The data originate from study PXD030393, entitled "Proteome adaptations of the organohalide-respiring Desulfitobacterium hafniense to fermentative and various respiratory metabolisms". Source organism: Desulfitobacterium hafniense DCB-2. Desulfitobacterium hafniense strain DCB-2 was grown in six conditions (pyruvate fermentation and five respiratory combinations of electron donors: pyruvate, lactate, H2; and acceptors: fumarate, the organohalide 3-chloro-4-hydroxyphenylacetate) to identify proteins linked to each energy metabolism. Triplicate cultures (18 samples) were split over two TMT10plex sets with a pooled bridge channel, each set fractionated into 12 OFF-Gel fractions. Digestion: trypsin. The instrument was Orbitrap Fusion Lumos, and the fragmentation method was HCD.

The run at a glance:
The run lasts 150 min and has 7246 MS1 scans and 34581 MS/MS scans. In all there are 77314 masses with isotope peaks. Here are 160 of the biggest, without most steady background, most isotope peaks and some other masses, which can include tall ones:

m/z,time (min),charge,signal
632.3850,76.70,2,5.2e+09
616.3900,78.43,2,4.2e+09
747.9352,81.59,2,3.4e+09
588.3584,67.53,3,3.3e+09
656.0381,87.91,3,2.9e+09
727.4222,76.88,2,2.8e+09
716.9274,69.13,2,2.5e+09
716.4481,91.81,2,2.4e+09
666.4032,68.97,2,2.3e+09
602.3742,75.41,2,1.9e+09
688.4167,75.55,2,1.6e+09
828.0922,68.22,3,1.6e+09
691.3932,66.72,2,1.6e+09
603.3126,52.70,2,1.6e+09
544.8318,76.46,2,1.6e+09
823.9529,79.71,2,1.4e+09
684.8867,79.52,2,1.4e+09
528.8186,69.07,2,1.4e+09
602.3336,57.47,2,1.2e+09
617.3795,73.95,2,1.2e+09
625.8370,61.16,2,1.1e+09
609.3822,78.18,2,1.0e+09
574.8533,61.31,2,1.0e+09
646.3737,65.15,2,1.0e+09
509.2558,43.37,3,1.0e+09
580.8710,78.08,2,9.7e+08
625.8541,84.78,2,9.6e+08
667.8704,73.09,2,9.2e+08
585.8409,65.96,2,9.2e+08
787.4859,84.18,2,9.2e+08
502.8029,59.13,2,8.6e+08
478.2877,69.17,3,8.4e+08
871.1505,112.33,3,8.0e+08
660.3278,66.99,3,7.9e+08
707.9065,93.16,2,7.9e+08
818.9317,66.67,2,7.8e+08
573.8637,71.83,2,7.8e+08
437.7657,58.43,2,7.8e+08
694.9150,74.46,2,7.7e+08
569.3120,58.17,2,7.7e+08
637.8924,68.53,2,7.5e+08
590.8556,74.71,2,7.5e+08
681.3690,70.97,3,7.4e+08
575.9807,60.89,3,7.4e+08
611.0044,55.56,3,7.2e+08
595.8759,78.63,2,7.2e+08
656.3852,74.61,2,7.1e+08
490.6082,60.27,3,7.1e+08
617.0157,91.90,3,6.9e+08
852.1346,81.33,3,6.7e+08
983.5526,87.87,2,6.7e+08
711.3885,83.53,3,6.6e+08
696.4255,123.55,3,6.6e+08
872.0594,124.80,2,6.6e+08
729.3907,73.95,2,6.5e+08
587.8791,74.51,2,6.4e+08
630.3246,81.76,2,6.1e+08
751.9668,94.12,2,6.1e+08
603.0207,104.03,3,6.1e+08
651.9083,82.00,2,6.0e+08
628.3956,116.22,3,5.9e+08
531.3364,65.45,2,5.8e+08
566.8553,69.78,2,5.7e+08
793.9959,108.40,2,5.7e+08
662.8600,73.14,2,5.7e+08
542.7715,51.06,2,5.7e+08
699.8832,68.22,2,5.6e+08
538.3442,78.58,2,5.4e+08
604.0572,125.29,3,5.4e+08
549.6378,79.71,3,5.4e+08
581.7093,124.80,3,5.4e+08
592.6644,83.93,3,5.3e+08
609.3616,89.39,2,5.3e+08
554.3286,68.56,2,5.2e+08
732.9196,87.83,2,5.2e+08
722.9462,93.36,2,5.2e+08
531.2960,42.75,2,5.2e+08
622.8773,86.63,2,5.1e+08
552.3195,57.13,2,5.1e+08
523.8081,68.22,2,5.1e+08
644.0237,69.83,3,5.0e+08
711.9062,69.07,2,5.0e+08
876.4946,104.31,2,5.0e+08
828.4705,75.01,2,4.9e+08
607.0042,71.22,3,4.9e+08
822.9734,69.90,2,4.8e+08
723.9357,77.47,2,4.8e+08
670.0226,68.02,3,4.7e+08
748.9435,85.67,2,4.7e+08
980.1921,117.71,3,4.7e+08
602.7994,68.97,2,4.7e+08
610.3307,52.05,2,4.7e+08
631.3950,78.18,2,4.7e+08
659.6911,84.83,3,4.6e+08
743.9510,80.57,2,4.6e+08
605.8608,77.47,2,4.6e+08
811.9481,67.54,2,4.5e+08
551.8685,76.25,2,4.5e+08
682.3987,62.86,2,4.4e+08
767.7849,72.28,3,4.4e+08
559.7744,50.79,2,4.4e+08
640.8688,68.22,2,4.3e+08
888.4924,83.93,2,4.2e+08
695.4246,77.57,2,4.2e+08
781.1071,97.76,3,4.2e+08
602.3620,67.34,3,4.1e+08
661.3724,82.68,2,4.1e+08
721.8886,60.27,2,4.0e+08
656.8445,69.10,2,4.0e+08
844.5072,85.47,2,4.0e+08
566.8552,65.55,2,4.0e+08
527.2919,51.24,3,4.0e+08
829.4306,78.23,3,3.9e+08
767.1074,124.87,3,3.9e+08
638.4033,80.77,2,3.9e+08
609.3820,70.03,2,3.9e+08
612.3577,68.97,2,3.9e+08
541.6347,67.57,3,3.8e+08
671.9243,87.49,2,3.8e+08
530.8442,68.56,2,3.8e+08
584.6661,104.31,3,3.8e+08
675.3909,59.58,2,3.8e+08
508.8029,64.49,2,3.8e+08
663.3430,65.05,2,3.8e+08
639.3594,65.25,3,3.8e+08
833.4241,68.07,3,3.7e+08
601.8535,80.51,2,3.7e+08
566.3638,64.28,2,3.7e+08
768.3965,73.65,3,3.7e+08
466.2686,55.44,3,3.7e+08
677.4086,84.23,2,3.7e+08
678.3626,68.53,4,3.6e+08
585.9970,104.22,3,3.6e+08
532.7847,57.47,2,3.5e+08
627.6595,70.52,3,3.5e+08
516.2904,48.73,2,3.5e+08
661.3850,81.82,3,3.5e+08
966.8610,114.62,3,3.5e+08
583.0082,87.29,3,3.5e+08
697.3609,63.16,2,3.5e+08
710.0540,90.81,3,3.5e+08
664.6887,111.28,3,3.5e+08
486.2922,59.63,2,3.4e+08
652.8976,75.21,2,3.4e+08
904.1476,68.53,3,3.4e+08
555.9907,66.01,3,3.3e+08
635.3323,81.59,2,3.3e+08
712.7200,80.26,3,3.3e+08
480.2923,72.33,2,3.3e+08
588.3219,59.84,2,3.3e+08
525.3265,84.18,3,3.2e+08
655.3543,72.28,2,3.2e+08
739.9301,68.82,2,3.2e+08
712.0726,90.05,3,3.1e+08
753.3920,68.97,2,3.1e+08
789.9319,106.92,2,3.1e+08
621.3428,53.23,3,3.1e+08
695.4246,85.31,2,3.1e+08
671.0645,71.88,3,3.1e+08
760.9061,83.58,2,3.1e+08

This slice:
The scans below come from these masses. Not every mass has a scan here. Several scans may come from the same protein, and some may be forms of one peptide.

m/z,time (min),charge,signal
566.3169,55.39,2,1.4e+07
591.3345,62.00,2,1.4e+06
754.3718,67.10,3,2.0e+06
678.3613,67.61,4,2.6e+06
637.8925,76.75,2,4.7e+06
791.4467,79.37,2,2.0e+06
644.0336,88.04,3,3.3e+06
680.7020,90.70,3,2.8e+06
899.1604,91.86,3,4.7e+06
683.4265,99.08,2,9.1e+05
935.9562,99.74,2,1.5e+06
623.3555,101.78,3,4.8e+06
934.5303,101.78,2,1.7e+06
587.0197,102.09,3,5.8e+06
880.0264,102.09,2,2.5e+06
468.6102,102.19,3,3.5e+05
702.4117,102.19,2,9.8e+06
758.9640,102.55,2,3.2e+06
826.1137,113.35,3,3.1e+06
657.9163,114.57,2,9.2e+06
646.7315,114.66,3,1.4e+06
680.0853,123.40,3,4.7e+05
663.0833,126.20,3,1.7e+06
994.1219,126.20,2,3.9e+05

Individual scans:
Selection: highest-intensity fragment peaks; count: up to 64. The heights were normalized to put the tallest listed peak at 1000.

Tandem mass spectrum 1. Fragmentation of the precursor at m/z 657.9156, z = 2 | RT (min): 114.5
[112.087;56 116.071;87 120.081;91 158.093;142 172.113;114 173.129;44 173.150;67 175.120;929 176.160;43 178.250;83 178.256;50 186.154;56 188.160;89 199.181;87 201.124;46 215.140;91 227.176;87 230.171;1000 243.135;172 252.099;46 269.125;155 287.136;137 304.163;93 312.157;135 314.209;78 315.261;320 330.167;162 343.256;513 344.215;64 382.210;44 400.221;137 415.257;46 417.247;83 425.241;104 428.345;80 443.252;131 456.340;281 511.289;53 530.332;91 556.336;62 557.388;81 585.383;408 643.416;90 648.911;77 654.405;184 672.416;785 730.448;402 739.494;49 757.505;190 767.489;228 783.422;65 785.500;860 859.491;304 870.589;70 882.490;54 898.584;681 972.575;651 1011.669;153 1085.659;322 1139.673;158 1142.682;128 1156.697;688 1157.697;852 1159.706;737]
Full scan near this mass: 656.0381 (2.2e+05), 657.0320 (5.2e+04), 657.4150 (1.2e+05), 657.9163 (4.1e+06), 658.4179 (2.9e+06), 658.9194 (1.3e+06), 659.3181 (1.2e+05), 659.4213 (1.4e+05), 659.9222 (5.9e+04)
Likeliest peptide: (tmt)-LIESLLLER
Estimated probability: 99%
From: Sigma54 specific transcriptional regulator, Fis family (Dhaf_4608, B8FXK8)
Labelled peaks: 112.087 imm R-NH3 | 158.093 y1-NH3 | 173.129 SL-CO internal | 175.120 y1 | 199.181 LL-CO internal | 201.124 SL internal | 215.140 IE-CO internal | 227.176 LL internal | 230.171 tag ion | 243.135 IE internal | 287.136 y2-NH3 | 304.163 y2 | 312.157 IES-H2O internal | 314.209 SLL internal | 315.261 a1 | 330.167 IES internal | 343.256 b1 | 400.221 y3-NH3 | 417.247 y3 | 428.345 a2 | 443.252 IESL internal | 456.340 b2 | 530.332 y4 | 557.388 a3 | 585.383 b3 | 643.416 y5 | 648.911 precursor-H2O++ | 654.405 b4-H2O | 672.416 b4 | 730.448 y6 | 757.505 a5 | 767.489 b5-H2O | 785.500 b5 | 859.491 y7 | 870.589 a6 | 898.584 b6 | 972.575 y8 | 1011.669 b7

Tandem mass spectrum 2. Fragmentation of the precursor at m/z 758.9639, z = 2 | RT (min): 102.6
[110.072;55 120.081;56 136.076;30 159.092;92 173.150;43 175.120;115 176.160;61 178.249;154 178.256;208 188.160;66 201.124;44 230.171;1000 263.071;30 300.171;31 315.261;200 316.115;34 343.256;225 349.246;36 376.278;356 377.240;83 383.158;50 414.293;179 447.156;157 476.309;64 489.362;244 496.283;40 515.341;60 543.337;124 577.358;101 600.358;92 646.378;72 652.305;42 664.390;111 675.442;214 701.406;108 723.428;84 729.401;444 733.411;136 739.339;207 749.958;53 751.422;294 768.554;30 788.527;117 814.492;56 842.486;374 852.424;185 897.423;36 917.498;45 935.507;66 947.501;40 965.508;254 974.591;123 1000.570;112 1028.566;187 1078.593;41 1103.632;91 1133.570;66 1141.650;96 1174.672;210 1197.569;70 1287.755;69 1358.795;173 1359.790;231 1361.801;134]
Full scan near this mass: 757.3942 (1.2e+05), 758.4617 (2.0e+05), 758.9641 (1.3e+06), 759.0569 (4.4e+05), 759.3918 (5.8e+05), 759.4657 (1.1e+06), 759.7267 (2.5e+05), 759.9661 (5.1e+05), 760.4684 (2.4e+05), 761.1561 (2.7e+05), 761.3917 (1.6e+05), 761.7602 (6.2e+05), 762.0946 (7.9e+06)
Likeliest peptide: (tmt)-IAEGELWLK(tmt)
Estimated probability: 99%
From: Tetratricopeptide repeat protein (Dhaf_3013, B8FYW3)
Labelled peaks: 159.092 imm W | 230.171 tag ion | 300.171 LW internal | 315.261 a1 | 316.115 EGE internal | 343.256 b1 | 376.278 y1 | 414.293 b2 | 489.362 y2 | 515.341 a3 | 543.337 b3 | 600.358 b4 | 675.442 y3 | 701.406 a5 | 729.401 b5 | 749.958 precursor-H2O++ | 788.527 y4 | 814.492 a6 | 842.486 b6 | 974.591 y6 | 1000.570 a7 | 1028.566 b7 | 1103.632 y7 | 1141.650 b8 | 1174.672 y8

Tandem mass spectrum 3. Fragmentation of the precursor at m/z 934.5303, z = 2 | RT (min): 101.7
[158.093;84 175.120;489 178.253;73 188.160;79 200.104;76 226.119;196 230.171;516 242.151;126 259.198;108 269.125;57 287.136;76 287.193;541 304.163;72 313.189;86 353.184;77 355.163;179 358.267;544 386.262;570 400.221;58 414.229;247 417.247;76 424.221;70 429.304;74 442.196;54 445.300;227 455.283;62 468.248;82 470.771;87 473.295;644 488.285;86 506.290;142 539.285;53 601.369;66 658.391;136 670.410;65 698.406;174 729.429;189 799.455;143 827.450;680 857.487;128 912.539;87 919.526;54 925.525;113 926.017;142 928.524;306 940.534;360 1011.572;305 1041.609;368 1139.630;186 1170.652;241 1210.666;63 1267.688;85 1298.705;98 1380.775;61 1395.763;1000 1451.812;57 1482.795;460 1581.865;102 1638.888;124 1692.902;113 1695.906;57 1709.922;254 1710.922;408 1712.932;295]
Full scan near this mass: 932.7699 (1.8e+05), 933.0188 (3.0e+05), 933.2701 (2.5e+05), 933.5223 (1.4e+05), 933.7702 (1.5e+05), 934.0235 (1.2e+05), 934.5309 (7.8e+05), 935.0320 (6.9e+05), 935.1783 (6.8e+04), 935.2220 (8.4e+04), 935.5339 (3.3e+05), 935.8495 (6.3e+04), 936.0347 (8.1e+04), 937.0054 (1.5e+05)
Likeliest peptide: (tmt)-GVSPQELAQAGLALER
Estimated probability: 99%
From: DNA primase (dnaG, B8FTY2)
Labelled peaks: 158.093 y1-NH3 | 175.120 y1 | 200.104 AQ internal | 226.119 PQ internal | 230.171 tag ion | 242.151 AGL internal | 259.198 a1 | 287.136 y2-NH3 | 287.193 b1 | 304.163 y2 | 313.189 LAQ internal | 355.163 PQE internal | 358.267 a2 | 386.262 b2 | 400.221 y3-NH3 | 417.247 y3 | 442.196 SPQE internal | 445.300 a3 | 455.283 b3-H2O | 468.248 PQEL internal | 473.295 b3 | 488.285 y4 | 539.285 PQELA internal | 601.369 y5 | 658.391 y6 | 670.410 a5 | 698.406 b5 | 729.429 y7 | 799.455 a6 | 827.450 b6 | 857.487 y8 | 912.539 a7 | 925.525 precursor-H2O++ | 926.017 precursor-NH3++ | 928.524 y9 | 940.534 b7 | 1011.572 b8 | 1041.609 y10 | 1139.630 b9 | 1170.652 y11 | 1210.666 b10 | 1267.688 b11 | 1298.705 y12 | 1380.775 b12 | 1395.763 y13 | 1451.812 b13 | 1482.795 y14 | 1581.865 y15

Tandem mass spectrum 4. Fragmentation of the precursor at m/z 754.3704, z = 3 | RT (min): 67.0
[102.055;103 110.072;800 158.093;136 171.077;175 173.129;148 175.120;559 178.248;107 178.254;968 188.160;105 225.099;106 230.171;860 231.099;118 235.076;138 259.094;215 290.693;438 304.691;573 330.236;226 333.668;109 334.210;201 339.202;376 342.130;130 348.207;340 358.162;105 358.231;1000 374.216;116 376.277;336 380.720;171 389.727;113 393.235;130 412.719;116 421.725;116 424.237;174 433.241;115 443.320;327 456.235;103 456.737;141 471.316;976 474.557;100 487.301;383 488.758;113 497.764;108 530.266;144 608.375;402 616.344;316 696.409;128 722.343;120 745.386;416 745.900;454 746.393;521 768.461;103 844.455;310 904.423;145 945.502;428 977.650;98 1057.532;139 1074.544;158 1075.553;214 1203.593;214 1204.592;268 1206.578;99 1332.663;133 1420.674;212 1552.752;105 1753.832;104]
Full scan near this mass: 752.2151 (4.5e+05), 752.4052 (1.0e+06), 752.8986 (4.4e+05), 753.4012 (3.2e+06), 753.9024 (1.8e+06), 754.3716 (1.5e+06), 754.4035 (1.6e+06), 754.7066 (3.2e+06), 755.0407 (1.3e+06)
Likeliest peptide: (tmt)-QIHSM(ox)SEEETVEELQAR
Estimated probability: 99%
From: DNA primase (dnaG, B8FTY2)
Labelled peaks: 102.055 imm E | 110.072 imm H | 158.093 y1-NH3 | 175.120 y1 | 225.099 HS internal | 230.171 tag ion | 231.099 ET internal | 235.076 SM(ox) internal | 259.094 EE internal | 304.691 b3++ | 330.236 a1 | 339.202 b4-H2O++ | 348.207 b4++ | 358.162 VEE internal | 358.231 b1 | 374.216 y3 | 412.719 b5-H2O++ | 421.725 b5++ | 443.320 a2 | 456.235 b6-H2O++ | 471.316 b2 | 487.301 y4 | 608.375 b3 | 616.344 y5 | 745.386 y6 | 844.455 y7 | 945.502 y8 | 1074.544 y9 | 1203.593 y10 | 1204.592 y10 iso1

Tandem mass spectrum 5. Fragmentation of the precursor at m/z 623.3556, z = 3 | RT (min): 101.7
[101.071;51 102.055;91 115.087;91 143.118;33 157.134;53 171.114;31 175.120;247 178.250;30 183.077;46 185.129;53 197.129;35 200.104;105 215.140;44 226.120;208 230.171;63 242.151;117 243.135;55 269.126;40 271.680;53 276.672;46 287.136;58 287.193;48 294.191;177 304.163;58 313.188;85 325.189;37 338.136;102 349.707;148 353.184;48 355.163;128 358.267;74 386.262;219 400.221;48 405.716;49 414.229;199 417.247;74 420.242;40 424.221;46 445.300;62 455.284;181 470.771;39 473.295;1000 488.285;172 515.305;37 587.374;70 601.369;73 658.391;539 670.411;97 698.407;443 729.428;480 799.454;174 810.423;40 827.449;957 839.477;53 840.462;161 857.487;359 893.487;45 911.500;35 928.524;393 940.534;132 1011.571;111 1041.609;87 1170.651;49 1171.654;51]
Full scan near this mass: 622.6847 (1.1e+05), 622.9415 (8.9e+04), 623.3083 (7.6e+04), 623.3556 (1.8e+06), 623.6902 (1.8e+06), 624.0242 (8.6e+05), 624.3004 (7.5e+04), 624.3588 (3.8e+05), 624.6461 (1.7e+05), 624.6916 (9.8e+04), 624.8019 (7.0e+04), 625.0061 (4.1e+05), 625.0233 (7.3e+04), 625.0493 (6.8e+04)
Same neutral mass as scan 3, in a different charge state and at about the same time. Recurring here: scan 3's y4, y5, y6, y7, y8, y9, y10 and y11.
Likeliest peptide: (tmt)-GVSPQELAQAGLALER
Estimated probability: 99%
From: DNA primase (dnaG, B8FTY2)
Labelled peaks: 101.071 imm Q | 102.055 imm E | 143.118 GL-CO internal | 157.134 LA-CO internal | 171.114 GL internal | 175.120 y1 | 185.129 LA internal | 200.104 AQ internal | 215.140 EL-CO internal | 226.120 PQ internal | 230.171 tag ion | 242.151 AGL internal | 243.135 EL internal | 287.136 y2-NH3 | 287.193 b1 | 304.163 y2 | 313.188 LAQ internal | 355.163 PQE internal | 358.267 a2 | 386.262 b2 | 400.221 y3-NH3 | 417.247 y3 | 420.242 y8-H2O++ | 445.300 a3 | 455.284 b3-H2O | 473.295 b3 | 488.285 y4 | 601.369 y5 | 658.391 y6 | 670.411 a5 | 698.407 b5 | 729.428 y7 | 799.454 a6 | 810.423 b6-NH3 | 827.449 b6 | 839.477 y8-H2O | 840.462 y8-NH3 | 857.487 y8 | 911.500 y9-NH3 | 928.524 y9 | 940.534 b7 | 1011.571 b8 | 1041.609 y10 | 1170.651 y11 | 1171.654 y11 iso1

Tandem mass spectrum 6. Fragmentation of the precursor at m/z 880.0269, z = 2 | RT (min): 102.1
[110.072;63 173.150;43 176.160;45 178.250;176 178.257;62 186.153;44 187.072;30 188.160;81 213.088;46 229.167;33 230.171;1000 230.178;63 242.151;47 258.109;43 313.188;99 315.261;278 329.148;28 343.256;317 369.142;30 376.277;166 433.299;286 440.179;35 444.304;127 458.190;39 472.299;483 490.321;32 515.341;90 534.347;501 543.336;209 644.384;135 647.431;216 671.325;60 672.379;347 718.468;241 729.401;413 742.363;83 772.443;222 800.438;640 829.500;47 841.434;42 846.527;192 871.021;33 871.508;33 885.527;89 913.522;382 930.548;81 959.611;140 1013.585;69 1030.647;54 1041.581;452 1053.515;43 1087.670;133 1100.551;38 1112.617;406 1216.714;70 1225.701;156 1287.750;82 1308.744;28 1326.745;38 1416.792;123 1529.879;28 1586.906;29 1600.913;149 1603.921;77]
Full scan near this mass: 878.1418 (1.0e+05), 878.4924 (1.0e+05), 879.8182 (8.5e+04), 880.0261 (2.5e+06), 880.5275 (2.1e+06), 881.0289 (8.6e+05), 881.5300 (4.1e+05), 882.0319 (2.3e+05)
Likeliest peptide: (tmt)-IEAEGALQAITGK(tmt)
Estimated probability: 99%
From: Tetratricopeptide repeat protein (Dhaf_3013, B8FYW3)
Labelled peaks: 187.072 EG internal | 230.171 tag ion | 242.151 LQ internal | 258.109 AEG internal | 313.188 ALQ internal | 315.261 a1 | 329.148 AEGA internal | 343.256 b1 | 376.277 y1 | 433.299 y2 | 444.304 a2 | 472.299 b2 | 515.341 a3 | 534.347 y3 | 543.336 b3 | 644.384 y11++ | 647.431 y4 | 672.379 b4 | 718.468 y5 | 729.401 b5 | 772.443 a6 | 800.438 b6 | 829.500 y6-NH3 | 846.527 y6 | 871.021 precursor-H2O++ | 871.508 precursor-NH3++ | 885.527 a7 | 913.522 b7 | 959.611 y7 | 1013.585 a8 | 1030.647 y8 | 1041.581 b8 | 1087.670 y9 | 1112.617 b9 | 1216.714 y10 | 1225.701 b10 | 1287.750 y11 | 1308.744 b11-H2O | 1326.745 b11 | 1416.792 y12

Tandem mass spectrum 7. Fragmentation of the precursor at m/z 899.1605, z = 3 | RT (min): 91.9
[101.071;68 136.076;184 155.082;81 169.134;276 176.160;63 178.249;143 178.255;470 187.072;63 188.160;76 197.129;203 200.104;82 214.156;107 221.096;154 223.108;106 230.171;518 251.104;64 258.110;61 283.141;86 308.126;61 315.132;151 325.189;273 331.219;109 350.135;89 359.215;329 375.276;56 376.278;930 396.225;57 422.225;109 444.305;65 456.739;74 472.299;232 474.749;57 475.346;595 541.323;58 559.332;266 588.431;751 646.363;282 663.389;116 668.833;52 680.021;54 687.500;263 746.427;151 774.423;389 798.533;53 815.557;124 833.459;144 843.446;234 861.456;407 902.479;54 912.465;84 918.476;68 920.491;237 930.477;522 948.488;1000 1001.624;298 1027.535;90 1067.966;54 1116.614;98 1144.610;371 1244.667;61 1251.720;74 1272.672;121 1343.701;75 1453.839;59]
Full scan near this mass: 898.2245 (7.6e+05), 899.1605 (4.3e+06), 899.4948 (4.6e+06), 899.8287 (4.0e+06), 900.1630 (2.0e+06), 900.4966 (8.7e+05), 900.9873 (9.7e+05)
Likeliest peptide: (tmt)-ELSSQSSPVQATSYGEQVLVK(tmt)
Estimated probability: 99%
From: Tetratricopeptide repeat protein (Dhaf_3013, B8FYW3)
Labelled peaks: 101.071 imm Q | 136.076 imm Y | 169.134 PV-CO internal | 187.072 GE internal | 197.129 PV internal | 200.104 QA internal | 223.108 SY-CO internal | 230.171 tag ion | 251.104 SY internal | 258.110 EQ internal | 308.126 SYG internal | 315.132 GEQ internal | 325.189 PVQ internal | 331.219 a1 | 350.135 YGE internal | 359.215 b1 | 376.278 y1 | 396.225 PVQA internal | 444.305 a2 | 472.299 b2 | 475.346 y2 | 541.323 b3-H2O | 559.332 b3 | 588.431 y3 | 646.363 b4 | 687.500 y4 | 746.427 a5 | 774.423 b5 | 798.533 y5-NH3 | 815.557 y5 | 833.459 a6 | 843.446 b6-H2O | 861.456 b6 | 920.491 a7 | 930.477 b7-H2O | 948.488 b7 | 1001.624 y7 | 1027.535 b8-H2O | 1116.614 a9 | 1144.610 b9 | 1244.667 a10 | 1251.720 y9 | 1272.672 b10 | 1343.701 b11

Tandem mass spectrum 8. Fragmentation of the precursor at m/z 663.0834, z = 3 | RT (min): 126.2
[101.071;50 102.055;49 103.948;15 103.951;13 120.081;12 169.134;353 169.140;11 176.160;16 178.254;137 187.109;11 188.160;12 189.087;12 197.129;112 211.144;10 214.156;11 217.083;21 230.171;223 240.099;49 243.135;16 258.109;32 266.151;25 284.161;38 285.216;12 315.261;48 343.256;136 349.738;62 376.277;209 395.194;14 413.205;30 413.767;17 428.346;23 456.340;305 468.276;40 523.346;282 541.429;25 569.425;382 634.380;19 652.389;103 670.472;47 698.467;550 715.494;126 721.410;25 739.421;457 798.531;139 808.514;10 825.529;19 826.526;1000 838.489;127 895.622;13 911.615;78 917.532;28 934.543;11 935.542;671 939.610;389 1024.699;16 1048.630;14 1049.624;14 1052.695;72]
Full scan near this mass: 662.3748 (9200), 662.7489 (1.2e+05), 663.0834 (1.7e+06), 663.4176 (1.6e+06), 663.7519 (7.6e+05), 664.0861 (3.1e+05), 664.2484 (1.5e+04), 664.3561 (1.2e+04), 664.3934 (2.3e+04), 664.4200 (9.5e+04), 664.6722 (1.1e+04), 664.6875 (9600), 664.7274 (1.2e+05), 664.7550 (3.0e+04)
Likeliest peptide: (tmt)-LLLEQLIPVSEFK(tmt)
Estimated probability: 99%
From: DNA primase (dnaG, B8FTY2)
Labelled peaks: 101.071 imm Q | 102.055 imm E | 120.081 imm F | 169.134 PV-CO internal | 187.109 VS internal | 189.087 SE-CO internal | 197.129 PV internal | 211.144 IP internal | 217.083 SE internal | 230.171 tag ion | 240.099 EQ-H2O internal | 243.135 LE internal | 258.109 EQ internal | 266.151 PVS-H2O internal | 284.161 PVS internal | 315.261 a1 | 343.256 b1 | 376.277 y1 | 413.205 PVSE internal | 428.346 a2 | 456.340 b2 | 468.276 y6++ | 523.346 y2 | 541.429 a3 | 569.425 b3 | 634.380 y3-H2O | 652.389 y3 | 670.472 a4 | 698.467 b4 | 721.410 y4-H2O | 739.421 y4 | 798.531 a5 | 808.514 b5-H2O | 826.526 b5 | 838.489 y5 | 911.615 a6 | 917.532 y6-H2O | 935.542 y6 | 939.610 b6 | 1024.699 a7 | 1048.630 y7 | 1052.695 b7

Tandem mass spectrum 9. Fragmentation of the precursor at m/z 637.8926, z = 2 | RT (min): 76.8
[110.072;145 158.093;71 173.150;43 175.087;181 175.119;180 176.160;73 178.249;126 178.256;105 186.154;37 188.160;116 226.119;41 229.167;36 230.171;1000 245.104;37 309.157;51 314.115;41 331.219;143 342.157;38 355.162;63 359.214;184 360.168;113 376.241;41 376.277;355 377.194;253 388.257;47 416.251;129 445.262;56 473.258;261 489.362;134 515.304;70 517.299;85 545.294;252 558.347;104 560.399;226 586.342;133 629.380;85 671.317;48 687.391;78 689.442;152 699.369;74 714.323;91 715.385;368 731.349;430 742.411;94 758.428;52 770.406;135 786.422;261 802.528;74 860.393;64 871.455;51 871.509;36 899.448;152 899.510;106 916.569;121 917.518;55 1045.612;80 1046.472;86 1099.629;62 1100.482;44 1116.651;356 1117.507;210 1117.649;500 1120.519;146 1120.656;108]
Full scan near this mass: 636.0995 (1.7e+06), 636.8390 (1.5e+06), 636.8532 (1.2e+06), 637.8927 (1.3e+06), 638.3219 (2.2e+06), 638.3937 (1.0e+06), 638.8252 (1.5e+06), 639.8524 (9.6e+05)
Likeliest peptide: (tmt)-ENLEAIK(tmt)
Estimated probability: 99%
From: TIGR02680 family protein (DSY0663, Q24ZU0)
Labelled peaks: 230.171 tag ion | 331.219 a1 | 359.214 b1 | 376.277 y1 | 445.262 a2 | 473.258 b2 | 489.362 y2 | 558.347 a3 | 560.399 y3 | 586.342 b3 | 629.380 precursor-NH3++ | 687.391 a4 | 689.442 y4 | 715.385 b4 | 758.428 a5 | 786.422 b5 | 802.528 y5 | 871.509 a6 | 899.510 b6 | 916.569 y6

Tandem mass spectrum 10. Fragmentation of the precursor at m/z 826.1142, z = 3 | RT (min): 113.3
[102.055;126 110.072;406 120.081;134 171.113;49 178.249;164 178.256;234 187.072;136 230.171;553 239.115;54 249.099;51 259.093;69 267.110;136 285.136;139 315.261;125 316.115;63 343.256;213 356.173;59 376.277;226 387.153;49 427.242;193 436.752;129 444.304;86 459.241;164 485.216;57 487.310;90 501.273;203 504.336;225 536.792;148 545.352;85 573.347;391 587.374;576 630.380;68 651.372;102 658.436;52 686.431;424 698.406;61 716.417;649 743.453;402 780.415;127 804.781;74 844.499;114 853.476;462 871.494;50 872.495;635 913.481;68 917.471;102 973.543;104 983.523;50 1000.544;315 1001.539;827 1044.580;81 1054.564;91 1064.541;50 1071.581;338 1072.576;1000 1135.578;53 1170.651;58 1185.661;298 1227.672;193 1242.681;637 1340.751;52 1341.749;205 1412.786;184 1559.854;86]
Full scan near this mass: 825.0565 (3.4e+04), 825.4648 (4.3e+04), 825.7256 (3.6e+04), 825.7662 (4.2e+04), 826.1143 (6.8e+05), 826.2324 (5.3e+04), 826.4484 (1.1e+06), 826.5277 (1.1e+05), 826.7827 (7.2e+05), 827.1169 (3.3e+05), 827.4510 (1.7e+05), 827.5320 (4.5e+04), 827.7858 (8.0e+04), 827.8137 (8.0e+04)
Likeliest peptide: (tmt)-LTELGEEALGVAFHEM(ox)QK(tmt)
Estimated probability: 99%
From: Transcriptional regulator, MarR family (Dhaf_2017, B8FRD9)
Labelled peaks: 102.055 imm E | 110.072 imm H | 120.081 imm F | 171.113 LG internal | 187.072 GE internal | 230.171 tag ion | 239.115 HE-CO internal | 249.099 HE-H2O internal | 259.093 EE internal | 267.110 HE internal | 285.136 FH internal | 315.261 a1 | 316.115 GEE internal | 343.256 b1 | 356.173 AFH internal | 376.277 y1 | 387.153 GEEA internal | 427.242 y5-CH4SO++ | 444.304 b2 | 459.241 y5++ | 485.216 AFHE internal | 487.310 y2-NH3 | 504.336 y2 | 545.352 a3 | 573.347 b3 | 587.374 y3-CH4SO | 651.372 y3 | 658.436 a4 | 686.431 b4 | 716.417 y4-CH4SO | 743.453 b5 | 780.415 y4 | 804.781 precursor-CH4SO+++ | 844.499 a6 | 853.476 y5-CH4SO | 872.495 b6 | 913.481 b15++ | 917.471 y5 | 973.543 a7 | 983.523 b7-H2O | 1000.544 y6-CH4SO | 1001.539 b7 | 1044.580 a8 | 1054.564 b8-H2O | 1064.541 y6 | 1071.581 y7-CH4SO | 1072.576 b8 | 1135.578 y7 | 1170.651 y8-CH4SO | 1185.661 b9 | 1227.672 y9-CH4SO | 1242.681 b10 | 1340.751 y10-CH4SO | 1341.749 b11 | 1412.786 b12 | 1559.854 b13

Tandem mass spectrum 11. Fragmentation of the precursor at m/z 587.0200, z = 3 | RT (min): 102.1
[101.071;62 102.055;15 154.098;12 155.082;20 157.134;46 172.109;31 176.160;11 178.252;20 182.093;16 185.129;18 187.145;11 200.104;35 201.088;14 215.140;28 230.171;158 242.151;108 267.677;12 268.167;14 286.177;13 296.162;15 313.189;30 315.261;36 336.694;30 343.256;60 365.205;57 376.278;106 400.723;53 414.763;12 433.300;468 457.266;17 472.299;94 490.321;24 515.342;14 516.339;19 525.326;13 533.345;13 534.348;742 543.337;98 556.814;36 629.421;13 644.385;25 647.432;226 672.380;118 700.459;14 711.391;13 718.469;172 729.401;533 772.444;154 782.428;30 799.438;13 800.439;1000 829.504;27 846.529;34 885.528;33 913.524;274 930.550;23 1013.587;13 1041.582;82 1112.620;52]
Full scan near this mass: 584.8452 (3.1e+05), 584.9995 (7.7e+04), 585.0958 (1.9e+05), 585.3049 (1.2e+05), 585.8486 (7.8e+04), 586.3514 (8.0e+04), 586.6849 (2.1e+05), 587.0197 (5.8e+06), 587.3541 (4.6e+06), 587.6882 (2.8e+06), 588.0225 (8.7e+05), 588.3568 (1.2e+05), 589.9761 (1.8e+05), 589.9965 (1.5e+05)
The same neutral mass as scan 6, at another charge and at about the same time. Shared peaks include scan 6's b9, y1, y2, y3, y4, y5, y6 and y11++.
Likeliest peptide: (tmt)-IEAEGALQAITGK(tmt)
Estimated probability: 99%
From: Tetratricopeptide repeat protein (Dhaf_3013, B8FYW3)
Labelled peaks: 101.071 imm Q | 102.055 imm E | 157.134 AL-CO internal | 172.109 QA-CO internal | 185.129 AL internal | 187.145 IT-CO internal | 200.104 QA internal | 201.088 EA internal | 215.140 IT internal | 230.171 tag ion | 242.151 LQ internal | 267.677 y3++ | 268.167 AIT-H2O internal | 286.177 AIT internal | 313.189 ALQ internal | 315.261 a1 | 343.256 b1 | 376.278 y1 | 414.763 y6-H2O++ | 433.300 y2 | 472.299 b2 | 515.342 a3 | 516.339 y3-H2O | 525.326 b3-H2O | 534.348 y3 | 543.337 b3 | 629.421 y4-H2O | 644.385 y11++ | 647.432 y4 | 672.380 b4 | 700.459 y5-H2O | 711.391 b5-H2O | 718.469 y5 | 729.401 b5 | 772.444 a6 | 782.428 b6-H2O | 800.439 b6 | 829.504 y6-NH3 | 846.529 y6 | 885.528 a7 | 913.524 b7 | 1013.587 a8 | 1041.582 b8 | 1112.620 b9

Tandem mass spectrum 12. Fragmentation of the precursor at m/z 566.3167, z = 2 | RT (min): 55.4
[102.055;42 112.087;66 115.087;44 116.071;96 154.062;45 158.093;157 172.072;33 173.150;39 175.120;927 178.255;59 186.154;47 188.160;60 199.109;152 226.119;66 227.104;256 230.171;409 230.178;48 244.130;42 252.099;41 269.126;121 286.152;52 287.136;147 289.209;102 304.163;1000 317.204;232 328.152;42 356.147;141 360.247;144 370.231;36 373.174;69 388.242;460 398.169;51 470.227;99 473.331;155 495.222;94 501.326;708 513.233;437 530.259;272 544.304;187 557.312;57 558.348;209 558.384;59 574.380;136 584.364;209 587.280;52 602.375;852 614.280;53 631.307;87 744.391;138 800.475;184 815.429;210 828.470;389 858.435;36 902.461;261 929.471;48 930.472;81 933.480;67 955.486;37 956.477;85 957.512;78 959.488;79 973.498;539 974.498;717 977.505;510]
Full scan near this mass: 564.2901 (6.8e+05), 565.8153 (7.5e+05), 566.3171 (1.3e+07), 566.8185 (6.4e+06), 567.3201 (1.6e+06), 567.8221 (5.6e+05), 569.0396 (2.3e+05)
Likeliest peptide: (tmt)-SALTPEER
Estimated probability: 99%
From: 5-formyltetrahydrofolate cyclo-ligase (Dhaf_1395, B8G2D3)
Labelled peaks: 102.055 imm E | 112.087 imm R-NH3 | 158.093 y1-NH3 | 175.120 y1 | 199.109 TP internal | 227.104 PE internal | 230.171 tag ion | 286.152 y2-H2O | 287.136 y2-NH3 | 289.209 a1 | 304.163 y2 | 317.204 b1 | 328.152 TPE internal | 356.147 PEE internal | 360.247 a2 | 370.231 b2-H2O | 388.242 b2 | 473.331 a3 | 501.326 b3 | 513.233 y4-NH3 | 530.259 y4 | 557.312 precursor-H2O++ | 574.380 a4 | 584.364 b4-H2O | 602.375 b4 | 614.280 y5-NH3 | 631.307 y5 | 744.391 y6 | 800.475 a6 | 815.429 y7 | 828.470 b6 | 957.512 b7

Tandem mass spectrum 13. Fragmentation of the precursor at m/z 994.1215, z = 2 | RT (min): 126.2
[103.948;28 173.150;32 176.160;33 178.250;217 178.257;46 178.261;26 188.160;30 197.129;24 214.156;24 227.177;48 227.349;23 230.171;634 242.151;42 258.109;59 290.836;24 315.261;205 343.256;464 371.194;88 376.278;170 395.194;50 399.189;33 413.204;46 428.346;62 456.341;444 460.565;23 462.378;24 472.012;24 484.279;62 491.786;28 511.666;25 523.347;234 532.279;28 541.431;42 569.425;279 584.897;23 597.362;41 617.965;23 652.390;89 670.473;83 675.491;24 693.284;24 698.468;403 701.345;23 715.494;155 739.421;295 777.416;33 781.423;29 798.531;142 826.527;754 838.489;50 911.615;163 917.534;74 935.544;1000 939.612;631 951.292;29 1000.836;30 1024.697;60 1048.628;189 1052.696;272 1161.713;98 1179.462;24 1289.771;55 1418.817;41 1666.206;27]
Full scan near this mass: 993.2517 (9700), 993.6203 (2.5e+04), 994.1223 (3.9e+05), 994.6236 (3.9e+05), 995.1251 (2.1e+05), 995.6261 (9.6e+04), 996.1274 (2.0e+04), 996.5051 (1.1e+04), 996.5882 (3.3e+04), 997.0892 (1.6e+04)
Same neutral mass as scan 8, in a different charge state and at about the same time. Recurring here: that scan's b7, y1, y2, y3, y4, y5, y6 and y7.
Likeliest peptide: (tmt)-LLLEQLIPVSEFK(tmt)
Estimated probability: 99%
From: DNA primase (dnaG, B8FTY2)
Labelled peaks: 197.129 PV internal | 214.156 QL-CO internal | 227.177 LL internal | 230.171 tag ion | 242.151 QL internal | 258.109 EQ internal | 315.261 a1 | 343.256 b1 | 371.194 LEQ internal | 376.278 y1 | 413.204 PVSE internal | 428.346 a2 | 456.341 b2 | 484.279 LLEQ internal | 523.347 y2 | 541.431 a3 | 569.425 b3 | 652.390 y3 | 670.473 a4 | 698.468 b4 | 739.421 y4 | 798.531 a5 | 826.527 b5 | 838.489 y5 | 911.615 a6 | 917.534 y6-H2O | 935.544 y6 | 939.612 b6 | 1024.697 a7 | 1048.628 y7 | 1052.696 b7 | 1161.713 y8 | 1289.771 y9 | 1418.817 y10

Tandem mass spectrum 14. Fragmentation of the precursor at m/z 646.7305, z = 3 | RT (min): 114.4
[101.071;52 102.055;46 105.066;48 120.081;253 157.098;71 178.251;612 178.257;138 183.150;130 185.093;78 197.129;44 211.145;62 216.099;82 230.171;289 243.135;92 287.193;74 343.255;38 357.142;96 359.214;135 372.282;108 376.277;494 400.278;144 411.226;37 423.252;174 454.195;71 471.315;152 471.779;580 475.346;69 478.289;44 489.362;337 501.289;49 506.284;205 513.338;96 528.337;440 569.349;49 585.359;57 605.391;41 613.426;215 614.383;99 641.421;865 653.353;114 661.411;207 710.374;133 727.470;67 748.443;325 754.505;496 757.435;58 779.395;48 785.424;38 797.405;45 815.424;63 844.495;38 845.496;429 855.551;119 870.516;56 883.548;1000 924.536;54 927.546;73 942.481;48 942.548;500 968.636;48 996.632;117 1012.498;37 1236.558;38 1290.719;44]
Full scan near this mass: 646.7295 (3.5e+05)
Likeliest peptide: (tmt)-GLAGLLEIPPSGDIK(tmt)
Estimated probability: 99%
From: Plasmid stabilization system (Dhaf_3697, B8FR26)
Labelled peaks: 102.055 imm E | 157.098 PS-CO internal | 183.150 IP-CO internal | 185.093 PS internal | 211.145 IP internal | 230.171 tag ion | 243.135 LE internal | 287.193 b1 | 357.142 PSGD internal | 372.282 a2 | 376.277 y1 | 400.278 b2 | 423.252 y6++ | 454.195 PPSGD internal | 471.315 b3 | 471.779 y7++ | 489.362 y2 | 528.337 b4 | 613.426 a5 | 641.421 b5 | 661.411 y4 | 748.443 y5 | 754.505 b6 | 845.496 y6 | 855.551 a7 | 883.548 b7 | 924.536 y7-H2O | 942.548 y7 | 968.636 a8 | 996.632 b8

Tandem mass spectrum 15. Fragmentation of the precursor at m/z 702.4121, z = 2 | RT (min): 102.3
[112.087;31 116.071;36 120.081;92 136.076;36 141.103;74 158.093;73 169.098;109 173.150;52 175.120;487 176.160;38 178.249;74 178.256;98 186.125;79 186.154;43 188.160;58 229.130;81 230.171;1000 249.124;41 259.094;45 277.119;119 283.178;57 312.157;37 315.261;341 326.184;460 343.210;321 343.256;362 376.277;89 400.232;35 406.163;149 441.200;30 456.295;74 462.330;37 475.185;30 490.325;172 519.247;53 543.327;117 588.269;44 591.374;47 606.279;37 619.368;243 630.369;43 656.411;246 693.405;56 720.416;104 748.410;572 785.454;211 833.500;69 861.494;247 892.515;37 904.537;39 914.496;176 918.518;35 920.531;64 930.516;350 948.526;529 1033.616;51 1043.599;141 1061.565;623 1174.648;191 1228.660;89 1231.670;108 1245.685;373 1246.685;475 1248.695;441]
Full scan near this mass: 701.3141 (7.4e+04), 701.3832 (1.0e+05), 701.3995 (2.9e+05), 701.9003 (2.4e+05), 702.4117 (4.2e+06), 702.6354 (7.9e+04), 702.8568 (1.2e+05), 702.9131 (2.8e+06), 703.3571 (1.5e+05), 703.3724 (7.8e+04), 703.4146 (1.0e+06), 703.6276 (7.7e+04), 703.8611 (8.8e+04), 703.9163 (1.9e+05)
Likeliest peptide: (tmt)-IFEEISIPAR
Estimated probability: 99%
From: Uncharacterized protein (Dhaf_3009, B8FYV9)
Labelled peaks: 112.087 imm R-NH3 | 120.081 imm F | 141.103 PA-CO internal | 158.093 y1-NH3 | 169.098 PA internal | 175.120 y1 | 229.130 y2-NH3 | 230.171 tag ion | 249.124 FE-CO internal | 259.094 EE internal | 277.119 FE internal | 315.261 a1 | 326.184 y3-NH3 | 343.210 y3 | 343.256 b1 | 406.163 FEE internal | 456.295 y4 | 462.330 a2 | 490.325 b2 | 519.247 FEEI internal | 543.327 y5 | 591.374 a3 | 619.368 b3 | 656.411 y6 | 693.405 precursor-H2O++ | 720.416 a4 | 748.410 b4 | 785.454 y7 | 833.500 a5 | 861.494 b5 | 914.496 y8 | 920.531 a6 | 930.516 b6-H2O | 948.526 b6 | 1043.599 b7-H2O | 1061.565 y9

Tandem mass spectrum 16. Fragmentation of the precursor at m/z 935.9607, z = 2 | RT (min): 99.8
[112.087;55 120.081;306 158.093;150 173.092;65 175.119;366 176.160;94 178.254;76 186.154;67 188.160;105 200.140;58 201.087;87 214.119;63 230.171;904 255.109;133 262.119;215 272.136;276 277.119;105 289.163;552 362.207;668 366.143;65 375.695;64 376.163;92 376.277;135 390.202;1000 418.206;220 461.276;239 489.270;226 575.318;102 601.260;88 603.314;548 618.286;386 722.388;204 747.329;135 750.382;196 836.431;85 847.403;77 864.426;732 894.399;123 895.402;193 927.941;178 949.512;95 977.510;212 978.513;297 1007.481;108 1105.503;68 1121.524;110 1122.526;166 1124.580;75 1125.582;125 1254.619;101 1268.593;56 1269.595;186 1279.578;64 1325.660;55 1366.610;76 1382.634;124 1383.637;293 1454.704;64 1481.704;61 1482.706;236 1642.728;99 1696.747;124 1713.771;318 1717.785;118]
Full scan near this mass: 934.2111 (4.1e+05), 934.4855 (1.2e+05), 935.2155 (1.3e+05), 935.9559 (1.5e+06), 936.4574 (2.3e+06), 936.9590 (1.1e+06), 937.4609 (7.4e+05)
Likeliest peptide: unidentified

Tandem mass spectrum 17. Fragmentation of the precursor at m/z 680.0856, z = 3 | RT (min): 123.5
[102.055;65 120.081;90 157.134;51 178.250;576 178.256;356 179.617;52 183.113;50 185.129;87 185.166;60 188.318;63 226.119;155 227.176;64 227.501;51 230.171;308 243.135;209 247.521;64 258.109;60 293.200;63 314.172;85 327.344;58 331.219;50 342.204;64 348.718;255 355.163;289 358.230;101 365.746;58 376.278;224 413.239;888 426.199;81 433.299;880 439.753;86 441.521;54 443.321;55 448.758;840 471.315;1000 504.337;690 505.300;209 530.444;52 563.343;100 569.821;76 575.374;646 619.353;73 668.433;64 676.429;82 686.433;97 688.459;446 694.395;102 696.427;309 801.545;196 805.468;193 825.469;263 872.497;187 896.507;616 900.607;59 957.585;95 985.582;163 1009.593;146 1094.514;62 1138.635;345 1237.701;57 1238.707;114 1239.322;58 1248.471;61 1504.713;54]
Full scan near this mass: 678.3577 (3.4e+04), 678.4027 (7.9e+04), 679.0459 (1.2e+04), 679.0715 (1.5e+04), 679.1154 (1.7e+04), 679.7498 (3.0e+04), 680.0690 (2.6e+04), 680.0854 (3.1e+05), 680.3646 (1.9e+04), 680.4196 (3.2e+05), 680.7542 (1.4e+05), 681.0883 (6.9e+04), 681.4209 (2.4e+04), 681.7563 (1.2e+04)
Likeliest peptide: (tmt)-GALPQEALEVIIAAGK(tmt)
Estimated probability: 99%
From: Sigma54 specific transcriptional regulator, Fis family (Dhaf_4608, B8FXK8)
Labelled peaks: 102.055 imm E | 157.134 AL-CO internal | 185.129 AL internal | 226.119 PQ internal | 227.176 II internal | 230.171 tag ion | 243.135 LE internal | 258.109 QE internal | 314.172 EAL internal | 342.204 LEV internal | 355.163 PQE internal | 358.230 b2 | 376.278 y1 | 413.239 ALEV internal | 426.199 PQEA internal | 433.299 y2 | 443.321 a3 | 471.315 b3 | 504.337 y3 | 575.374 y4 | 668.433 a5 | 688.459 y5 | 696.427 b5 | 801.545 y6 | 825.469 b6 | 896.507 b7 | 900.607 y7 | 1009.593 b8 | 1138.635 b9 | 1237.701 b10

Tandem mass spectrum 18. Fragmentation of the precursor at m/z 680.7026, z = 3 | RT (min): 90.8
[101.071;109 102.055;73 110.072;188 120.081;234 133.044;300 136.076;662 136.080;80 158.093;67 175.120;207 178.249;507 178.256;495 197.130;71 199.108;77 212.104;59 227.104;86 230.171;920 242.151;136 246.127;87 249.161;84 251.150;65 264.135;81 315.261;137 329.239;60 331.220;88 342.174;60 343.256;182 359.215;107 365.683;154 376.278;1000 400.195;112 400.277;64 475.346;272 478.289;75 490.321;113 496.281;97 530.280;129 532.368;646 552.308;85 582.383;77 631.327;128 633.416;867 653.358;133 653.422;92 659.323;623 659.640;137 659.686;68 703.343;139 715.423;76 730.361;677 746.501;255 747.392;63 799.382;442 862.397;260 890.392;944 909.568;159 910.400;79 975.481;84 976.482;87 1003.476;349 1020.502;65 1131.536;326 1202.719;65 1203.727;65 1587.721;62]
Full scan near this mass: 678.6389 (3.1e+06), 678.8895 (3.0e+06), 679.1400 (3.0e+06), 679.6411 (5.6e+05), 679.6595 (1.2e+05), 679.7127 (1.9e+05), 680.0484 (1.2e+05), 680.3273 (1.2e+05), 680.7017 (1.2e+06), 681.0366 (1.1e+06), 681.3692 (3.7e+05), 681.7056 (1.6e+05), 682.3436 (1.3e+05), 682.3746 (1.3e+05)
Likeliest peptide: (tmt)-ENGEAC(cam)IQYLTGVK(tmt)
Estimated probability: 99%
From: Tetratricopeptide repeat protein (Dhaf_3013, B8FYW3)
Labelled peaks: 101.071 imm Q | 102.055 imm E | 133.044 imm C(cam) | 136.076 imm Y | 230.171 tag ion | 242.151 IQ internal | 331.220 a1 | 359.215 b1 | 376.278 y1 | 475.346 y2 | 530.280 b3 | 532.368 y3 | 631.327 a4 | 633.416 y4 | 659.323 b4 | 730.361 b5 | 746.501 y5 | 862.397 a6 | 890.392 b6 | 909.568 y6 | 975.481 a7 | 976.482 a7 iso1 | 1003.476 b7 | 1131.536 b8

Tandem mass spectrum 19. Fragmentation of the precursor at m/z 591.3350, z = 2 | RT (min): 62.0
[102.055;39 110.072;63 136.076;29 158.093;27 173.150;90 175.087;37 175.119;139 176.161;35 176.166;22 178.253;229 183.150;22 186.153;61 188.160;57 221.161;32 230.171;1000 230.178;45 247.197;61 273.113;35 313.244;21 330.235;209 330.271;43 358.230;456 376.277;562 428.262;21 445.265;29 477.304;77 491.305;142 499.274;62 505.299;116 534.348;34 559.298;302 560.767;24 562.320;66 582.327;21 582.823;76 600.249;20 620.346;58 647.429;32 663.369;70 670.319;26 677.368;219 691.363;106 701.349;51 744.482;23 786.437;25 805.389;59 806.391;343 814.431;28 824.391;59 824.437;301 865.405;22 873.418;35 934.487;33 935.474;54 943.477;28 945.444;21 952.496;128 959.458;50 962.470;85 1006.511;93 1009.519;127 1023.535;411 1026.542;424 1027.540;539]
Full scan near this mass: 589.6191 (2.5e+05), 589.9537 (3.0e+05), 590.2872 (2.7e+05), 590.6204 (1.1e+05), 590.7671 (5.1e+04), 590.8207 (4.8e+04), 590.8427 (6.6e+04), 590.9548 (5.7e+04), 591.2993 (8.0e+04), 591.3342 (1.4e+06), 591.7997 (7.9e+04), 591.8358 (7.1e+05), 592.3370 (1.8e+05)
Likeliest peptide: no reliable match

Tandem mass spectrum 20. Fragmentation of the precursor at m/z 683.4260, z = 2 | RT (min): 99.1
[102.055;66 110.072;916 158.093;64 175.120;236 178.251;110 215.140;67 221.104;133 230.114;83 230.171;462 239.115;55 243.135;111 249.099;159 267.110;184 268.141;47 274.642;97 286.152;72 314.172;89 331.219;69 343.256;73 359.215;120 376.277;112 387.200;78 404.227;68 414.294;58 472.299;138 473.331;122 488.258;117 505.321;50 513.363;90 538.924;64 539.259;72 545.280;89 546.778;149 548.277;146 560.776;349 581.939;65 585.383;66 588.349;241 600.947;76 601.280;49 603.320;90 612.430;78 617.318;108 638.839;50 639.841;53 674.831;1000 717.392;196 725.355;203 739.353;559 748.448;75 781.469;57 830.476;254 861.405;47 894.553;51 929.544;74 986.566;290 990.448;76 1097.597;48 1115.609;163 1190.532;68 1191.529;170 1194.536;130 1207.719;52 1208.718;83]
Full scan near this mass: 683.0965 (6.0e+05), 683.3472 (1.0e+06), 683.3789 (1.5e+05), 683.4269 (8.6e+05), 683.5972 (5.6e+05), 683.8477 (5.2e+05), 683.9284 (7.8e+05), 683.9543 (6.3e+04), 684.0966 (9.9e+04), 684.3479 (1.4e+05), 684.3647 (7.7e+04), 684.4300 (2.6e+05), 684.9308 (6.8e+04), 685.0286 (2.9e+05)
Likeliest peptide: (tmt)-LEIYLEK(tmt)
Estimated probability: 90%
From: Transcriptional regulator, MarR family (Dhaf_2017, B8FRD9)
Labelled peaks: 102.055 imm E | 230.171 tag ion | 343.256 b1 | 376.277 y1 | 472.299 b2 | 505.321 y2 | 585.383 b3 | 748.448 b4 | 781.469 y4 | 894.553 y5

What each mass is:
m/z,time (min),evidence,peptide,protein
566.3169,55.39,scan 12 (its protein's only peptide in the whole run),(tmt)-SALTPEER,5-formyltetrahydrofolate cyclo-ligase (B8G2D3) (rests on one peptide)
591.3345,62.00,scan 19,no label,-
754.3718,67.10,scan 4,(tmt)-QIHSM(ox)SEEETVEELQAR,dnaG
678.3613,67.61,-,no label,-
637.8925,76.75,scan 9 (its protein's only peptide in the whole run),(tmt)-ENLEAIK(tmt),TIGR02680 family protein (Q24ZU0) (rests on one peptide)
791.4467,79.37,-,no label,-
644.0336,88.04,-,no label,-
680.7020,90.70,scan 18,(tmt)-ENGEAC(cam)IQYLTGVK(tmt),Tetratricopeptide repeat protein (B8FYW3)
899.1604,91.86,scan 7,(tmt)-ELSSQSSPVQATSYGEQVLVK(tmt),Tetratricopeptide repeat protein (B8FYW3)
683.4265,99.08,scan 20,(tmt)-LEIYLEK(tmt),"Transcriptional regulator, MarR family (B8FRD9)"
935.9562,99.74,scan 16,no label,-
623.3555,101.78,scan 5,(tmt)-GVSPQELAQAGLALER,dnaG
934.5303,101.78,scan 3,(tmt)-GVSPQELAQAGLALER,dnaG
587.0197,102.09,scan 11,(tmt)-IEAEGALQAITGK(tmt),Tetratricopeptide repeat protein (B8FYW3)
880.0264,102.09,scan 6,(tmt)-IEAEGALQAITGK(tmt),Tetratricopeptide repeat protein (B8FYW3)
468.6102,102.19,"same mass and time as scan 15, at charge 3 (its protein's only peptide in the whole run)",(tmt)-IFEEISIPAR,Uncharacterized protein (B8FYV9) (rests on one peptide)
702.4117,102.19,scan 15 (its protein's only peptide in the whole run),(tmt)-IFEEISIPAR,Uncharacterized protein (B8FYV9) (rests on one peptide)
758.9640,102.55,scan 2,(tmt)-IAEGELWLK(tmt),Tetratricopeptide repeat protein (B8FYW3)
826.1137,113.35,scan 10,(tmt)-LTELGEEALGVAFHEM(ox)QK(tmt),"Transcriptional regulator, MarR family (B8FRD9)"
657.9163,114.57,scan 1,(tmt)-LIESLLLER,"Sigma54 specific transcriptional regulator, Fis family (B8FXK8)"
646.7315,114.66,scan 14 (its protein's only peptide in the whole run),(tmt)-GLAGLLEIPPSGDIK(tmt),Plasmid stabilization system (B8FR26) (rests on one peptide)
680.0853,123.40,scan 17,(tmt)-GALPQEALEVIIAAGK(tmt),"Sigma54 specific transcriptional regulator, Fis family (B8FXK8)"
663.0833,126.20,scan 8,(tmt)-LLLEQLIPVSEFK(tmt),dnaG
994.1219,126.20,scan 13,(tmt)-LLLEQLIPVSEFK(tmt),dnaG

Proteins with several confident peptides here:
- Scans 1 and 17: 2 peptides of Sigma54 specific transcriptional regulator, Fis family (Dhaf_4608, B8FXK8). These scans cover residues 173-197 of its 666 residues.
- Scans 2, 6, 7, 11 and 18: 4 peptides of Tetratricopeptide repeat protein (Dhaf_3013, B8FYW3). These scans cover residues 79-87, 228-248, 273-286 and 327-339 of its 340 residues.
- Scans 3, 4, 5, 8 and 13: 3 peptides of DNA primase (dnaG, B8FTY2). These scans cover residues 177-192, 491-503 and 569-585 of its 614 residues.
- Scans 10 and 20: 2 peptides of Transcriptional regulator, MarR family (Dhaf_2017, B8FRD9). These scans cover residues 94-111 and 113-119 of its 152 residues.